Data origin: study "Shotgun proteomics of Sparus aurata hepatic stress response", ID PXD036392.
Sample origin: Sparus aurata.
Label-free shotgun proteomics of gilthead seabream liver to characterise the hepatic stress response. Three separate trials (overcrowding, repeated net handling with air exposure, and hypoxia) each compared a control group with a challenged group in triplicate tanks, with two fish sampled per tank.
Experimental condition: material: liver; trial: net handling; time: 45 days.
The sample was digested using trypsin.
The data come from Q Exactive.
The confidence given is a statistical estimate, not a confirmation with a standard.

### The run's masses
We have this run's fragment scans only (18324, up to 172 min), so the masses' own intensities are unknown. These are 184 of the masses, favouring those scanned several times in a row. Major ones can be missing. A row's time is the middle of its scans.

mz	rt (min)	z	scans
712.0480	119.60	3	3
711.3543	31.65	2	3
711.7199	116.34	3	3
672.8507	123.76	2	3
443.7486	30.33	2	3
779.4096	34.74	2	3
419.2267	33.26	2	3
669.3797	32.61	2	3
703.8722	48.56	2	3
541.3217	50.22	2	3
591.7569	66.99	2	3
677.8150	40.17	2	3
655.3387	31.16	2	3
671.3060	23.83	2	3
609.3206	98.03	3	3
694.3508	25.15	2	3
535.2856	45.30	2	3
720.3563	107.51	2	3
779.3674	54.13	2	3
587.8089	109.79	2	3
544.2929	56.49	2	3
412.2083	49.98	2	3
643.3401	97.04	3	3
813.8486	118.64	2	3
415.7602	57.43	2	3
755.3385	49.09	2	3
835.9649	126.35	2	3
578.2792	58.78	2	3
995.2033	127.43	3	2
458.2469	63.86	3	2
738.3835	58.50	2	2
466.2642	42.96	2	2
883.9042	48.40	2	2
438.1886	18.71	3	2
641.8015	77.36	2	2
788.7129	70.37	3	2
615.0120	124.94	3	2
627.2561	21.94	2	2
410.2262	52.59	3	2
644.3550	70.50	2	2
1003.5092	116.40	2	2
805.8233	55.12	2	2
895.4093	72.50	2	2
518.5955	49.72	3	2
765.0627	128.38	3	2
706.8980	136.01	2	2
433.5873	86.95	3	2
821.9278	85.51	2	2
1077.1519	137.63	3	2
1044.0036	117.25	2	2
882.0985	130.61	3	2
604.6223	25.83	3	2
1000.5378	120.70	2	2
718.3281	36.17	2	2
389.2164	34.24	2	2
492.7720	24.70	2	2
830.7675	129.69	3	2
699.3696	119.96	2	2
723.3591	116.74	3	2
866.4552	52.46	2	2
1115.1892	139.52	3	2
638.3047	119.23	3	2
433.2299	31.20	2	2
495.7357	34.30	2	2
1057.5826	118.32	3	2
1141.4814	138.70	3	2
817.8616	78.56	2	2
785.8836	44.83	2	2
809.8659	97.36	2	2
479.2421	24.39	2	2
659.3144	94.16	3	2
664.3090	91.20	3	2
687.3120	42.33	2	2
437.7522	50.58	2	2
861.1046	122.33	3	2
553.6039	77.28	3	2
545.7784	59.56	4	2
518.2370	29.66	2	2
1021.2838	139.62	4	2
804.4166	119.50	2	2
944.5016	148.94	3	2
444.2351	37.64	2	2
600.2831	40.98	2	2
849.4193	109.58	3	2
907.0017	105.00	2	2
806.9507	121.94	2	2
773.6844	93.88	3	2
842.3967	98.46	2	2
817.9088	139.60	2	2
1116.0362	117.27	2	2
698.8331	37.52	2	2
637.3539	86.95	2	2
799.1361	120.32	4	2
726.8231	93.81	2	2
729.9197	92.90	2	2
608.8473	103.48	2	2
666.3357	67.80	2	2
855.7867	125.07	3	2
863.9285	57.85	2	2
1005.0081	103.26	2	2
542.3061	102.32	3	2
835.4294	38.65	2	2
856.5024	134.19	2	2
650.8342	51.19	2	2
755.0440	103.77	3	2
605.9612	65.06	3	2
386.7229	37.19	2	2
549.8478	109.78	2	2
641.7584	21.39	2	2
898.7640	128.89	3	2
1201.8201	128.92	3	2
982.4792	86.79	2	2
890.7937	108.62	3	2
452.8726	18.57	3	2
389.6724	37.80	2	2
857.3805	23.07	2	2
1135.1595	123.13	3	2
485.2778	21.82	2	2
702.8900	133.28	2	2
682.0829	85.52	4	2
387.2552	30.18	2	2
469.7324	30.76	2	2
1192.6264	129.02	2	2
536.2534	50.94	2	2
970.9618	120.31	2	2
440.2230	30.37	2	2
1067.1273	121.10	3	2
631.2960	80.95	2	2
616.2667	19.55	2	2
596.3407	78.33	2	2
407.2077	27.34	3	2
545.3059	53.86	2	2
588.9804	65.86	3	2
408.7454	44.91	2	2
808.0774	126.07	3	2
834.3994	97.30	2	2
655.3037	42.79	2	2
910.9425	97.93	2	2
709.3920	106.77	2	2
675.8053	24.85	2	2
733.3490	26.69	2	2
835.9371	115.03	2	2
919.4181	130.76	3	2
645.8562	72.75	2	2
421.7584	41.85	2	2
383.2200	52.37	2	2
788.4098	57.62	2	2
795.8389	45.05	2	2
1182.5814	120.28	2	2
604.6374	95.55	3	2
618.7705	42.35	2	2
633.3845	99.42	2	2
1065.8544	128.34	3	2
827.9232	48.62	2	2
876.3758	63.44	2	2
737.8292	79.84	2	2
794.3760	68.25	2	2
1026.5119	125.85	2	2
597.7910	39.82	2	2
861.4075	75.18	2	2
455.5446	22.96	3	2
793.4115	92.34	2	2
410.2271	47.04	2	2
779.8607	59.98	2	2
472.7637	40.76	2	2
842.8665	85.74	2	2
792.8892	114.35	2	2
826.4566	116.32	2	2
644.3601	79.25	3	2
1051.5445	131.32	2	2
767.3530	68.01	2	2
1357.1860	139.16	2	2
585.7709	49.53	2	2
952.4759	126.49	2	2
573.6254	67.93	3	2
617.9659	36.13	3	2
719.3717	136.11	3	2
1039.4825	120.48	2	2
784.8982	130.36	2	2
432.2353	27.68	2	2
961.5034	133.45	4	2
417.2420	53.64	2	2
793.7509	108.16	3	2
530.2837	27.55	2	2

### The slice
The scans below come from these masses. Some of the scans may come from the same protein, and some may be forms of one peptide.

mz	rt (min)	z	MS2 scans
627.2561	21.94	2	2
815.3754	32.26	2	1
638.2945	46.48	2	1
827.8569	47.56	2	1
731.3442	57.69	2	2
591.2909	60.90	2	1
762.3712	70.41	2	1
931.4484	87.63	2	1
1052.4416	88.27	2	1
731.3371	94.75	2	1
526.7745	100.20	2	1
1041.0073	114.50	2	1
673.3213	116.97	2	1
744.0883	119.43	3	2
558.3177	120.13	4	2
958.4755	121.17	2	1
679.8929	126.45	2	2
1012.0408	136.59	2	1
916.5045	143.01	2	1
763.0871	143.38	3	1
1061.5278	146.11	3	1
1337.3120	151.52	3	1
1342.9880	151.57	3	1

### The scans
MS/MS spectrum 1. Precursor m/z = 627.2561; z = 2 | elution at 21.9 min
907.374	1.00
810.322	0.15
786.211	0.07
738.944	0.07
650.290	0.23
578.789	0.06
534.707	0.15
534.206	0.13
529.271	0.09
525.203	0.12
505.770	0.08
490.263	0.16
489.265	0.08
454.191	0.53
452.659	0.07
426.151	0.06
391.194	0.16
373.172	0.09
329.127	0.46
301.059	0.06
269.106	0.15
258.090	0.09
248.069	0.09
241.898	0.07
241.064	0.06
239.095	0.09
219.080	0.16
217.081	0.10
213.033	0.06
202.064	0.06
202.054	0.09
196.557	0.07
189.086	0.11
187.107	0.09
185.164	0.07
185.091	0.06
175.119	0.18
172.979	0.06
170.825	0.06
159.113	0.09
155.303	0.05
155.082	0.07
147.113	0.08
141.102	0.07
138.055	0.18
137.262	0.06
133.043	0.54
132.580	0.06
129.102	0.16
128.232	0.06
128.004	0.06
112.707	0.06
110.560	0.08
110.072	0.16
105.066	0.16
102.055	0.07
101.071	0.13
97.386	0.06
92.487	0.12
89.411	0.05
Proposed sequence: VSC(cam)PC(cam)C(cam)VSER
Reliability: almost certain, 99%
From: Anoctamin (ano10b, A0A671UNX8)
Ion assignments:
y1	175.119
y3	391.194
y4	490.263
y5	650.290
y6	810.322
y7	907.374
y7(2+)	454.191
y8(2+)	534.206
b2	187.107
y8-18(2+)	525.203
b3-18	329.127
a2	159.113
internal-SE-28	189.086
internal-SE	217.081
internal-SC(cam)	248.069
internal-C(cam)P	258.090
imm(E)	102.055
imm(C(cam))	133.043
y8(2+) iso1	534.707

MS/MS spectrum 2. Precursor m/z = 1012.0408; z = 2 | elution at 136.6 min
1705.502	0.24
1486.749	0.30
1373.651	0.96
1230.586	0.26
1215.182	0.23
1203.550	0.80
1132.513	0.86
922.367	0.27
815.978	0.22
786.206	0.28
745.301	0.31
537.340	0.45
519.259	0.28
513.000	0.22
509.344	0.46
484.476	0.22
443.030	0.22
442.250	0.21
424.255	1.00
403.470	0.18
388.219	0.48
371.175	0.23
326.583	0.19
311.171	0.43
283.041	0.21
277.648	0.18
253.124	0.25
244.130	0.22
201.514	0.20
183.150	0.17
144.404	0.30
Proposed sequence: LPVNIIGLAPLC(cam)ENMPSGK
Reliability: highly likely, 90%
From: Cytosol aminopeptidase (LAP3, A0A671YJU8)
Ion assignments:
y4	388.219
y5	519.259
y8	922.367
y10	1132.513
y11	1203.550
y13	1373.651
y14	1486.749
b4	424.255
b5	537.340
a2	183.150
a5	509.344
internal-PVN	311.171
internal-PLC(cam)	371.175
internal-PLC(cam)ENM	745.301

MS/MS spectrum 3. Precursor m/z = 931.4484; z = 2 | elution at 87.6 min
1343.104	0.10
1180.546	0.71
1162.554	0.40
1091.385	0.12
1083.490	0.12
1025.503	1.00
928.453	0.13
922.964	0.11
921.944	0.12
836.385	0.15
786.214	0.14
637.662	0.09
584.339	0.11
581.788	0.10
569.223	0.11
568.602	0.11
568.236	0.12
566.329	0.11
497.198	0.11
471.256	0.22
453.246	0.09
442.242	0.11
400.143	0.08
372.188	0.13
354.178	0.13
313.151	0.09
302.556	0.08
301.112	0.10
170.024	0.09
Proposed sequence: no reliable match

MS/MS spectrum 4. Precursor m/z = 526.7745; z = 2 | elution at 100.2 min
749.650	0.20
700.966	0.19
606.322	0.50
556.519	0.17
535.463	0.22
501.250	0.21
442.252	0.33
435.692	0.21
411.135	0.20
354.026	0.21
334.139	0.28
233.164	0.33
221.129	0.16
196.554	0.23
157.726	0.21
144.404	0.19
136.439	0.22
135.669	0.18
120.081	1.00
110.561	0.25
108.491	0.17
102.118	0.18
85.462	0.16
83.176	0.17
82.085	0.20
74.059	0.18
Proposed sequence: DAFLPFSAGK
Reliability: about even, 60%
From: Cytochrome P450, family 2, subfamily AD, polypeptide 3 (LOC115592005, A0A671VXF0), if the peptide is right
Ion assignments:
y6	606.322
b3	334.139
imm(F)	120.081

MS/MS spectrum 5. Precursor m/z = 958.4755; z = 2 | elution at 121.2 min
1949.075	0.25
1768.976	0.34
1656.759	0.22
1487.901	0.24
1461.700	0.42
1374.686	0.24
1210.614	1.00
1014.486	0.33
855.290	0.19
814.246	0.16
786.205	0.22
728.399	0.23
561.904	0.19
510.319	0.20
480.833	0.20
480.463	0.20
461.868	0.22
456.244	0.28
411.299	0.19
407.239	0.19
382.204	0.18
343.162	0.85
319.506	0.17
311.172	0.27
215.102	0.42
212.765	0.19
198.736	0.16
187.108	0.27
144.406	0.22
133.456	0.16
Proposed sequence: DVQLSYPVNGDGYFLTK
Reliability: highly likely, 90%
From: a variant or close relative of Carboxylesterase type B domain-containing protein (A0A671U713)
Ion assignments:
y6	728.399
y9	1014.486
y11	1210.614
b2	215.102
b3	343.162
b4	456.244
a2	187.108
internal-PVN	311.172

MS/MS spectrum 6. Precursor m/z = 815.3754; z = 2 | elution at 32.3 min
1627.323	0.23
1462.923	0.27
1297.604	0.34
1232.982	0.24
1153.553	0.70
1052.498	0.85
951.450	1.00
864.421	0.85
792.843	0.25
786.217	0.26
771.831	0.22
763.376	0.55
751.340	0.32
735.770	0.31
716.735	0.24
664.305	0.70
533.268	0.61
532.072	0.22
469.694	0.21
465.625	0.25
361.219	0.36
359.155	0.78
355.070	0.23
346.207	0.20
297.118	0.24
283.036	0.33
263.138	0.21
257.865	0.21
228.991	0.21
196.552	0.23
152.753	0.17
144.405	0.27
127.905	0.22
Proposed sequence: ASSSGSTTSTVMGDSVR
Reliability: almost certain, 99%
From: Cytochrome P450 family 27 subfamily A member 3 (si:dkey-91i10.3, A0A671XTZ6)
Ion assignments:
y3	361.219
y5	533.268
y6	664.305
y7	763.376
y8	864.421
y9	951.450
y10	1052.498
y11	1153.553
y13	1297.604
internal-GDSV	359.155

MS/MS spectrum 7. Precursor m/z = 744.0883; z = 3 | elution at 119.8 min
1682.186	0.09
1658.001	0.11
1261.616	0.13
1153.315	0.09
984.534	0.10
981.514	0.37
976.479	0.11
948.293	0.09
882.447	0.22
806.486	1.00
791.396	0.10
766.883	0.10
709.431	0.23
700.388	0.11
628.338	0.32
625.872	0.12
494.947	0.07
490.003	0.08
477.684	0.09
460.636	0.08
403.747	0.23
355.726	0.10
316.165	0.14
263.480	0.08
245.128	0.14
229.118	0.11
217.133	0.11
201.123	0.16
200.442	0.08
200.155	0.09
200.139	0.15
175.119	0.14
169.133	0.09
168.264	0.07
Proposed sequence: EAGVHAFLGVPFAKPPVGPALR
Reliability: about even, 60%
From: Carboxylesterase type B domain-containing protein (A0A671U713), if the peptide is right
Ion assignments:
y1	175.119
y7	709.431
y8	806.486
y8(2+)	403.747
b9	882.447
b10	981.514
internal-AK	200.139
internal-PF-28	217.133
internal-PF	245.128
internal-PFA	316.165

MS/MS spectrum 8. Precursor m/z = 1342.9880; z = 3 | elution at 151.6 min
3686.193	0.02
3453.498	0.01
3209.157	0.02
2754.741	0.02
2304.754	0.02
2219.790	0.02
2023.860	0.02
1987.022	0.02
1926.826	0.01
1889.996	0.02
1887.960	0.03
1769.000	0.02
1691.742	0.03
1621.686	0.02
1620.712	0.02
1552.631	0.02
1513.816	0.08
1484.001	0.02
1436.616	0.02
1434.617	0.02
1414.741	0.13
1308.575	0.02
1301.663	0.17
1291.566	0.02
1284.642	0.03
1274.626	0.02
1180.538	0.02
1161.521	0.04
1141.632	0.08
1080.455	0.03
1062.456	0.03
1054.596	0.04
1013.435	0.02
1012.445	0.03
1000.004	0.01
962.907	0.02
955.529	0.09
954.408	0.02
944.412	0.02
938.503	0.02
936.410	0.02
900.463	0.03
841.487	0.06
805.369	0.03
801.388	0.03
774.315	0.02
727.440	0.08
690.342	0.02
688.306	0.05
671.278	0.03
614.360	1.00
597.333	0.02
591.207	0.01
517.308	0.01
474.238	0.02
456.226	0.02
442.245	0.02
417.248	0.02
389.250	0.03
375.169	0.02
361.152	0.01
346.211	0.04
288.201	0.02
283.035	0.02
Proposed sequence: FVVASGEDM(ox)GSVEDESVDAVVC(cam)TLVLC(cam)SVNNIPQTLR picked at isotope +1
Reliability: highly likely, 90%
From: Thiol methyltransferase 1A (TMT1A, A0A671XVH7)
Ion assignments:
y2	288.201
y3	389.250
y4	517.308
y5	614.360
y6	727.440
y7	841.487
y8	955.529
y9	1054.596
y10	1141.632
y11	1301.663
y12	1414.741
y13	1513.816
y16	1887.960
y17	1987.022
b3	346.211
b4	417.248
b7	690.342
b8	805.369
y5-17	597.333
y8-17	938.503
y11-17	1284.642
internal-VC(cam)T	361.152
internal-C(cam)TL	375.169
internal-VC(cam)TL	474.238

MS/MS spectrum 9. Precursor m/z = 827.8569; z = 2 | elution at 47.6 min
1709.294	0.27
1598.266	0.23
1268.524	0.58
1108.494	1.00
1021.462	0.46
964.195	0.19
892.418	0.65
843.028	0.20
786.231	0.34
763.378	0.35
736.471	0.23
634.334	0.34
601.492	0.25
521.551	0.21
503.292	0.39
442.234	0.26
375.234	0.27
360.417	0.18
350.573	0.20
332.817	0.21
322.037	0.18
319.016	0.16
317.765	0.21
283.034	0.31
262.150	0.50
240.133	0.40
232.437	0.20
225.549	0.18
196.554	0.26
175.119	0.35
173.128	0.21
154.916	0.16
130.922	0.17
Proposed sequence: LSGEC(cam)SEEEMQLSR
Reliability: more likely than not, 75%
From: a variant or close relative of Carboxylesterase type B domain-containing protein (A0A671U713), if the peptide is right
Ion assignments:
y1	175.119
y2	262.150
y3	375.234
y4	503.292
y5	634.334
y6	763.378
y7	892.418
y8	1021.462
y9	1108.494
y10	1268.524
b3-18	240.133
a2	173.128

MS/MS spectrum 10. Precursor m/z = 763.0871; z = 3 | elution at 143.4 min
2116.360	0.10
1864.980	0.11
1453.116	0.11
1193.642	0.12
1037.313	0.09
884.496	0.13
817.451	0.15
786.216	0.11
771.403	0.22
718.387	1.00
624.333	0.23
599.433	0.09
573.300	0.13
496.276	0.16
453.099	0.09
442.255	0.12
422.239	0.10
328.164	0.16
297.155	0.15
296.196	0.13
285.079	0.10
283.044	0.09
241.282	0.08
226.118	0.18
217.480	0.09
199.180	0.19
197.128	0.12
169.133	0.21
Proposed sequence: ILPVVEAQFPFTQVPQAFQK
Reliability: highly likely, 90%
From: NAD(P)H oxidoreductase RTN4IP1, mitochondrial (LOC115573975, A0A671WCM4)
Ion assignments:
y3	422.239
y6	718.387
y7	817.451
y10	1193.642
y16	1864.980
a2	199.180
internal-PVV	296.196
internal-PQA	297.155
internal-PVVEA	496.276
internal-PFTQV	573.300
internal-PVVEAQ	624.333

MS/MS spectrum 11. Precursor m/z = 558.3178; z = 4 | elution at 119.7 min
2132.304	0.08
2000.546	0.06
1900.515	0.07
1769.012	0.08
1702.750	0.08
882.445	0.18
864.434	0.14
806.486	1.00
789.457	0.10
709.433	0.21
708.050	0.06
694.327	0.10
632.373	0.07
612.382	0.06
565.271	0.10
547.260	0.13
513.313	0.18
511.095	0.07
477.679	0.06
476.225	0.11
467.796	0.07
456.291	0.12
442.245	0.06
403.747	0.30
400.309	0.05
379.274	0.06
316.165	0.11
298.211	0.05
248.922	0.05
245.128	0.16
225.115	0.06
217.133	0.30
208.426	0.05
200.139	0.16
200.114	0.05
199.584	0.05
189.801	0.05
Proposed sequence: EAGVHAFLGVPFAKPPVGPALR
Reliability: highly likely, 90%
From: Carboxylesterase type B domain-containing protein (A0A671U713)
Ion assignments:
y4	456.291
y5	513.313
y6	612.382
y7	709.433
y8	806.486
y8(2+)	403.747
y9(2+)	467.796
b6	565.271
b9	882.445
y8-17	789.457
b5-18	476.225
b6-18	547.260
b7-18	694.327
b9-18	864.434
internal-AK	200.139
internal-PF-28	217.133
internal-PF	245.128
internal-PFA	316.165

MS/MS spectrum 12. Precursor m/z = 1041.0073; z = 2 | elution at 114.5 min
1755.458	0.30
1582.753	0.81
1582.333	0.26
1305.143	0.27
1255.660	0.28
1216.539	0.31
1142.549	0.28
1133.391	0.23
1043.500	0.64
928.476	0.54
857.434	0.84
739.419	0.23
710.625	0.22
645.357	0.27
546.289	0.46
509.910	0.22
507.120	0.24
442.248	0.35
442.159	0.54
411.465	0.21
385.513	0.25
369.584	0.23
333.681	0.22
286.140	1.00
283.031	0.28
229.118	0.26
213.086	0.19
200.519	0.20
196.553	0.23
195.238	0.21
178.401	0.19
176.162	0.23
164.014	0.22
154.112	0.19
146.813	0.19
Proposed sequence: DLGVNPDDLVDAPDVAQEAK
Reliability: almost certain, 99%
From: Sorting and assembly machinery component 50 homolog, like (SAMM50, A0A671VVK7)
Ion assignments:
y5	546.289
y6	645.357
y8	857.434
y9	928.476
y10	1043.500
y11	1142.549
y12	1255.660
y15	1582.753
b2	229.118
b3	286.140
internal-PD	213.086
internal-NPDD	442.159

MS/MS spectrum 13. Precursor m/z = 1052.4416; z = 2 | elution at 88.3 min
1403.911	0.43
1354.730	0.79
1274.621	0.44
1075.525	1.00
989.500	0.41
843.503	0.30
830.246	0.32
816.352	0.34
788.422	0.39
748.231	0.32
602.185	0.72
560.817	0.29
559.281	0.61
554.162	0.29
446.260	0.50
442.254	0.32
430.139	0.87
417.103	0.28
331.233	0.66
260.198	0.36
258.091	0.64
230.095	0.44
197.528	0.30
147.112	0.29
Proposed sequence: (ac)-ADPC(cam)GDGDAQSAEDQVDALK
Reliability: highly likely, 90%
From: Caspase-3 (CASP3, A0A671VEE6)
Ion assignments:
y1	147.112
y2	260.198
y3	331.233
y4	446.260
y7	788.422
y10	1075.525
y12	1274.621
internal-DPC(cam)G	430.139
internal-PC(cam)GDGD	602.185

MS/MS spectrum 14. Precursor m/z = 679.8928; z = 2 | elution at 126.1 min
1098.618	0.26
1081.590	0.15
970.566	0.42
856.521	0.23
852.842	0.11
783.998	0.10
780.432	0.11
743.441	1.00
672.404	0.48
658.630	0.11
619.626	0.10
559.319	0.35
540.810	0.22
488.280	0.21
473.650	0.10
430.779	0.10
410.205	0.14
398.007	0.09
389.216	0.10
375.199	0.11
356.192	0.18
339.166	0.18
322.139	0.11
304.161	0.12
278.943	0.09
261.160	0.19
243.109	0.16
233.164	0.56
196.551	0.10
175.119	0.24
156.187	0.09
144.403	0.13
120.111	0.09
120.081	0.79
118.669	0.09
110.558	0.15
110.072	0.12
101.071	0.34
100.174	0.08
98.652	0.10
Proposed sequence: FLQNLALALAER
Reliability: almost certain, 99%
From: Alpha-2 globin (Q19LH2)
Ion assignments:
y1	175.119
y2	304.161
y3	375.199
y4	488.280
y5	559.319
y6	672.404
y7	743.441
y8	856.521
y9	970.566
y10	1098.618
b2	261.160
b3	389.216
y10-17	1081.590
y10-18(2+)	540.810
a2	233.164
internal-QN	243.109
internal-LQN	356.192
imm(Q)	101.071
imm(F)	120.081

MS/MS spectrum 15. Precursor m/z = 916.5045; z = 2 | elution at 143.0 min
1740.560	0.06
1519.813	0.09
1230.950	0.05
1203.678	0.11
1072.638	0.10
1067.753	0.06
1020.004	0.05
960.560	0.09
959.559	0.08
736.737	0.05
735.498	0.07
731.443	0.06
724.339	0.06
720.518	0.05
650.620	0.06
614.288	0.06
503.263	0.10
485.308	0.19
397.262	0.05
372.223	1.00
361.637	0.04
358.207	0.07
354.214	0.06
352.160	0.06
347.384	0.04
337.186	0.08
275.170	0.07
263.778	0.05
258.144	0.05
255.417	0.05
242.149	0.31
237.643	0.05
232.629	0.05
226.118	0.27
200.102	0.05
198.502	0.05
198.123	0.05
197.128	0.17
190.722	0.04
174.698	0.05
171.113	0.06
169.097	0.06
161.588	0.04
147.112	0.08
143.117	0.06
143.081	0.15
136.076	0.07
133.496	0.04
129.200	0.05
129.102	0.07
Proposed sequence: AAVAGGTTMILDFVIPQK
Reliability: almost certain, 99%
From: Dihydropyrimidinase (DPYS, A0A671VFD2)
Ion assignments:
y1	147.112
y2	275.170
y3	372.223
y4	485.308
y6	731.443
y8	959.559
y9	1072.638
y10	1203.678
y14	1519.813
b2	143.081
b3	242.149
y1-18	129.102
y2-17	258.144
y3-18	354.214
internal-AV-28	143.117
internal-AV	171.113
internal-PQ-28	198.123
internal-PQ	226.118
y8 iso1	960.560

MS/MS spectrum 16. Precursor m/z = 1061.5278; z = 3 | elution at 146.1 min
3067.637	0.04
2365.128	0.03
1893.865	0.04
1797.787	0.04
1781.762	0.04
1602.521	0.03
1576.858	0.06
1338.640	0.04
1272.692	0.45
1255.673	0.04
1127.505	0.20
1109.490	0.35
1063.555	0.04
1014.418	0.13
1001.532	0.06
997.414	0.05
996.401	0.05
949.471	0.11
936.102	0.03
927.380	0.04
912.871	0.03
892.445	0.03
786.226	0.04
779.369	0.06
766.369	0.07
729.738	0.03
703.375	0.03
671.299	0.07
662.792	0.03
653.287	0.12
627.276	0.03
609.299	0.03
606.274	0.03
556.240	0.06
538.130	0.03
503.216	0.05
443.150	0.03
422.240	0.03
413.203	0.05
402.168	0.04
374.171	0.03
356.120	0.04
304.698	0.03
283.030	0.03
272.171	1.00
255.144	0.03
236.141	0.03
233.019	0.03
Proposed sequence: (ac)-MDLTAESHSIPLSDGNSIPLIGLGTYADPR
Reliability: highly likely, 90%
From: NADP-dependent oxidoreductase domain-containing protein (LOC115595426, A0A671V8K8)
Ion assignments:
y2	272.171
y7	779.369
y8	892.445
y9	949.471
y12	1272.692
b3	402.168
b4	503.216
b8	927.380
b9	1014.418
b10	1127.505
b17	1797.787
y2-17	255.144
y12-17	1255.673
b5-18	556.240
b9-18	996.401
b10-18	1109.490
b18-17	1893.865
a3	374.171
internal-PLSD	413.203

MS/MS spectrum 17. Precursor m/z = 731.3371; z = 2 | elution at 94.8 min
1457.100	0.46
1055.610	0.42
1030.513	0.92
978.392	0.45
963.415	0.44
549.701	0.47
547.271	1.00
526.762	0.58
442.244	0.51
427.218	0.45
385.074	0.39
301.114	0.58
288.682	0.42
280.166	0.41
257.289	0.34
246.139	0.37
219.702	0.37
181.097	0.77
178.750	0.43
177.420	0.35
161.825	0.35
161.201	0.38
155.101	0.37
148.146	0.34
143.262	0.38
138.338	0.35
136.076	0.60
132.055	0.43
Proposed sequence: DGQMPWSIPSESK
Reliability: highly likely, 90%
From: dihydrofolate reductase (zgc:153031, A0A671TSE5)
Ion assignments:
y5	547.271
y9	1030.513
b3	301.114

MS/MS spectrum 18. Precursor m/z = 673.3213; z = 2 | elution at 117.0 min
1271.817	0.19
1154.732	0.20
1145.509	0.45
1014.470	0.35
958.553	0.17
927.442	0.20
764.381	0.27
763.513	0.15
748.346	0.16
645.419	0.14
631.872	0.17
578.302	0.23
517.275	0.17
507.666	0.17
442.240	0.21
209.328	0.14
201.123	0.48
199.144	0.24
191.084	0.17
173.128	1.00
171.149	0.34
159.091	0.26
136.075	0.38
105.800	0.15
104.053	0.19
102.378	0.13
Proposed sequence: TVMSYWANFAR
Reliability: almost certain, 99%
From: Carboxylesterase type B domain-containing protein (A0A671U713)
Ion assignments:
y5	578.302
y6	764.381
y7	927.442
y8	1014.470
y9	1145.509
b2	201.123
a2	173.128
imm(M)	104.053
imm(Y)	136.075
imm(W)	159.091

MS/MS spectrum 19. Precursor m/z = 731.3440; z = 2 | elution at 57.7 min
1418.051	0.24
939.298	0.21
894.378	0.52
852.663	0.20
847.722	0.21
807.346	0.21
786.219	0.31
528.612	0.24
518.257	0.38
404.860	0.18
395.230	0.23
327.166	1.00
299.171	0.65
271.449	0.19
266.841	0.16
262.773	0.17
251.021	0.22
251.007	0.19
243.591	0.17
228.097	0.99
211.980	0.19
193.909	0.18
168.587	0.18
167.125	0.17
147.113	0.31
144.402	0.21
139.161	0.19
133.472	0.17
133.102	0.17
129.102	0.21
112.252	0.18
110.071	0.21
Proposed sequence: (ac)-ANVLQSSSDGQADK
Reliability: highly likely, 90%
From: Cysteine sulfinic acid decarboxylase (CSAD, A0A671X7D9)
Ion assignments:
y1	147.113
y5	518.257
y8	807.346
y9	894.378
b2	228.097
b3	327.166
y1-18	129.102
a3	299.171

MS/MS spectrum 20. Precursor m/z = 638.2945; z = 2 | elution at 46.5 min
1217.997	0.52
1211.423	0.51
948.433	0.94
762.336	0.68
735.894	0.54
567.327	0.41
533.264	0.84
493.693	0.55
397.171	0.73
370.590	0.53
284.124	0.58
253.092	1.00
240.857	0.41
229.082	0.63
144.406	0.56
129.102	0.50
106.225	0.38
Proposed sequence: (ac)-ADVSVNDSAAER
Reliability: highly likely, 90%
From: 6-pyruvoyl tetrahydrobiopterin synthase (PTS, A0A671V752)
Ion assignments:
y5	533.264
y7	762.336
y9	948.433
b2	229.082
b4-18	397.171

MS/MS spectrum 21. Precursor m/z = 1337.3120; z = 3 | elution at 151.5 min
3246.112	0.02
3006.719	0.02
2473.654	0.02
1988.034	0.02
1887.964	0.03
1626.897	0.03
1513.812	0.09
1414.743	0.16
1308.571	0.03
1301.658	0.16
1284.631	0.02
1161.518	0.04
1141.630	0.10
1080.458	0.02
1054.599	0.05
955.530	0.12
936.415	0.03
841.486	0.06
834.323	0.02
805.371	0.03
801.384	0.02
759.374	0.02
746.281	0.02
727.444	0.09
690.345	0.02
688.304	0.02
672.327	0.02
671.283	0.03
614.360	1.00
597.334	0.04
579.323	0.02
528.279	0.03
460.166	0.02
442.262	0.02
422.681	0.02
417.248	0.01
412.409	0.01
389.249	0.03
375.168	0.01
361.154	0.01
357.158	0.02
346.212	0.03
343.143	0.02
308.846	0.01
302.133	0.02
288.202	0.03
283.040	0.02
Proposed sequence: FVVASGEDMGSVEDESVDAVVC(cam)TLVLC(cam)SVNNIPQTLR
Reliability: almost certain, 99%
From: Thiol methyltransferase 1A (TMT1A, A0A671XVH7)
Ion assignments:
y2	288.202
y3	389.249
y5	614.360
y6	727.444
y7	841.486
y8	955.530
y9	1054.599
y10	1141.630
y11	1301.658
y12	1414.743
y13	1513.812
y14	1626.897
y16	1887.964
b3	346.212
b4	417.248
b7	690.345
b8	805.371
b9	936.415
b11	1080.458
b13	1308.571
y5-17	597.334
y11-17	1284.631
b7-18	672.327
b12-18	1161.518
internal-SVD	302.133
internal-VC(cam)T-18	343.143
internal-C(cam)TL-18	357.158
internal-VC(cam)T	361.154
internal-C(cam)TL	375.168

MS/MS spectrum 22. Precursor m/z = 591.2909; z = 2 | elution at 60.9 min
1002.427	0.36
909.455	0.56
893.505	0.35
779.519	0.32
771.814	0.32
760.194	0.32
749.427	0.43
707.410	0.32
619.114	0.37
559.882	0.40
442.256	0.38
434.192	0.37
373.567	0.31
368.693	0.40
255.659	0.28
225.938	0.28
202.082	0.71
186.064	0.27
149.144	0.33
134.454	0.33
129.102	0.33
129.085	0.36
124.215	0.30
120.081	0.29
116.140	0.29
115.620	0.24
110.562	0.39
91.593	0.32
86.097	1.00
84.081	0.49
Proposed sequence: SGGAC(cam)TAAAFLR
Reliability: highly likely, 90%
From: Cytosol aminopeptidase (LAP3, A0A671YJU8)
Ion assignments:
y7	749.427
y8	909.455
b3	202.082
imm(L/I)	86.097
imm(F)	120.081

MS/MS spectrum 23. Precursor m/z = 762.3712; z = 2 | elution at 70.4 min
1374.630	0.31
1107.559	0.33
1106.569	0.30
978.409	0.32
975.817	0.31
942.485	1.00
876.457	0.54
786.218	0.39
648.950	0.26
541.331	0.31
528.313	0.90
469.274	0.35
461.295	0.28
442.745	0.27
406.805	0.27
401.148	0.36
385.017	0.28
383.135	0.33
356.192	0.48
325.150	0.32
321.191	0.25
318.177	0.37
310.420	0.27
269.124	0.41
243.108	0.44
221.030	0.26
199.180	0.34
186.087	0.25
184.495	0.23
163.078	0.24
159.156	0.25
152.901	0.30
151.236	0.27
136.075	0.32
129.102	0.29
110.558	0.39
Proposed sequence: QGTMMVGYQPLGNK
Reliability: highly likely, 90%
From: Cysteine sulfinic acid decarboxylase (CSAD, A0A671X7D9)
Ion assignments:
y3	318.177
y5	528.313
y8	876.457
y10	1106.569
b2	186.087
y1-18	129.102
b3-18	269.124
b4-17	401.148
b9-18	978.409
imm(Y)	136.075

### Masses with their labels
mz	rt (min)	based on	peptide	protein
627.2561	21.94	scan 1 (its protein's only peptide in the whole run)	VSC(cam)PC(cam)C(cam)VSER	ano10b (rests on one peptide)
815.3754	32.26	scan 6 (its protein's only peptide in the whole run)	ASSSGSTTSTVMGDSVR	si:dkey-91i10.3 (rests on one peptide)
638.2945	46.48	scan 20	(ac)-ADVSVNDSAAER	PTS
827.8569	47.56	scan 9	LSGEC(cam)SEEEMQLSR (uncertain)	a variant or close relative of Carboxylesterase type B domain-containing protein (A0A671U713), if the peptide is right
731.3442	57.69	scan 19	(ac)-ANVLQSSSDGQADK	CSAD
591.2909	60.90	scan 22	SGGAC(cam)TAAAFLR	LAP3
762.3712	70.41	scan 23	QGTMMVGYQPLGNK	CSAD
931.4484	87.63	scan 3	unknown	-
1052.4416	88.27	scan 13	(ac)-ADPC(cam)GDGDAQSAEDQVDALK	CASP3
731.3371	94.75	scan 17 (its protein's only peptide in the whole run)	DGQMPWSIPSESK	dihydrofolate reductase (A0A671TSE5) (rests on one peptide)
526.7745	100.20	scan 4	DAFLPFSAGK (uncertain)	Cytochrome P450, family 2, subfamily AD, polypeptide 3 (A0A671VXF0), if the peptide is right
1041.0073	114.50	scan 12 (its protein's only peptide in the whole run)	DLGVNPDDLVDAPDVAQEAK	SAMM50 (rests on one peptide)
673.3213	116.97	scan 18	TVMSYWANFAR	Carboxylesterase type B domain-containing protein (A0A671U713)
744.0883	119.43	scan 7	EAGVHAFLGVPFAKPPVGPALR (uncertain)	Carboxylesterase type B domain-containing protein (A0A671U713), if the peptide is right
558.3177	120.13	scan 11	EAGVHAFLGVPFAKPPVGPALR	Carboxylesterase type B domain-containing protein (A0A671U713)
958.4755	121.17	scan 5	DVQLSYPVNGDGYFLTK	a variant or close relative of Carboxylesterase type B domain-containing protein (A0A671U713)
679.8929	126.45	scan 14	FLQNLALALAER	Alpha-2 globin (Q19LH2)
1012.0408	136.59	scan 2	LPVNIIGLAPLC(cam)ENMPSGK	LAP3
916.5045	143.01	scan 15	AAVAGGTTMILDFVIPQK	DPYS
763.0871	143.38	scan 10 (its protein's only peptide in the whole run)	ILPVVEAQFPFTQVPQAFQK	NAD(P)H oxidoreductase RTN4IP1, mitochondrial (A0A671WCM4) (rests on one peptide)
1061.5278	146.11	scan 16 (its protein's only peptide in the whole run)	(ac)-MDLTAESHSIPLSDGNSIPLIGLGTYADPR	NADP-dependent oxidoreductase domain-containing protein (A0A671V8K8) (rests on one peptide)
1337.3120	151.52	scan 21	FVVASGEDMGSVEDESVDAVVC(cam)TLVLC(cam)SVNNIPQTLR	TMT1A
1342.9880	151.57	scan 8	FVVASGEDM(ox)GSVEDESVDAVVC(cam)TLVLC(cam)SVNNIPQTLR picked at isotope +1	TMT1A

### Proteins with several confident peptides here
- Scans 2 and 22: 2 peptides of Cytosol aminopeptidase (LAP3, A0A671YJU8). These scans cover residues 323-341 and 458-469 of its 518 residues.
- Scans 5, 11 and 18: 3 peptides of Carboxylesterase type B domain-containing protein (A0A671U713) or of its close relatives. Scans 7 and 9 may belong here too.
- Scans 19 and 23: 2 peptides of Cysteine sulfinic acid decarboxylase (CSAD, A0A671X7D9). These scans cover residues 2-15 and 463-476 of its 508 residues.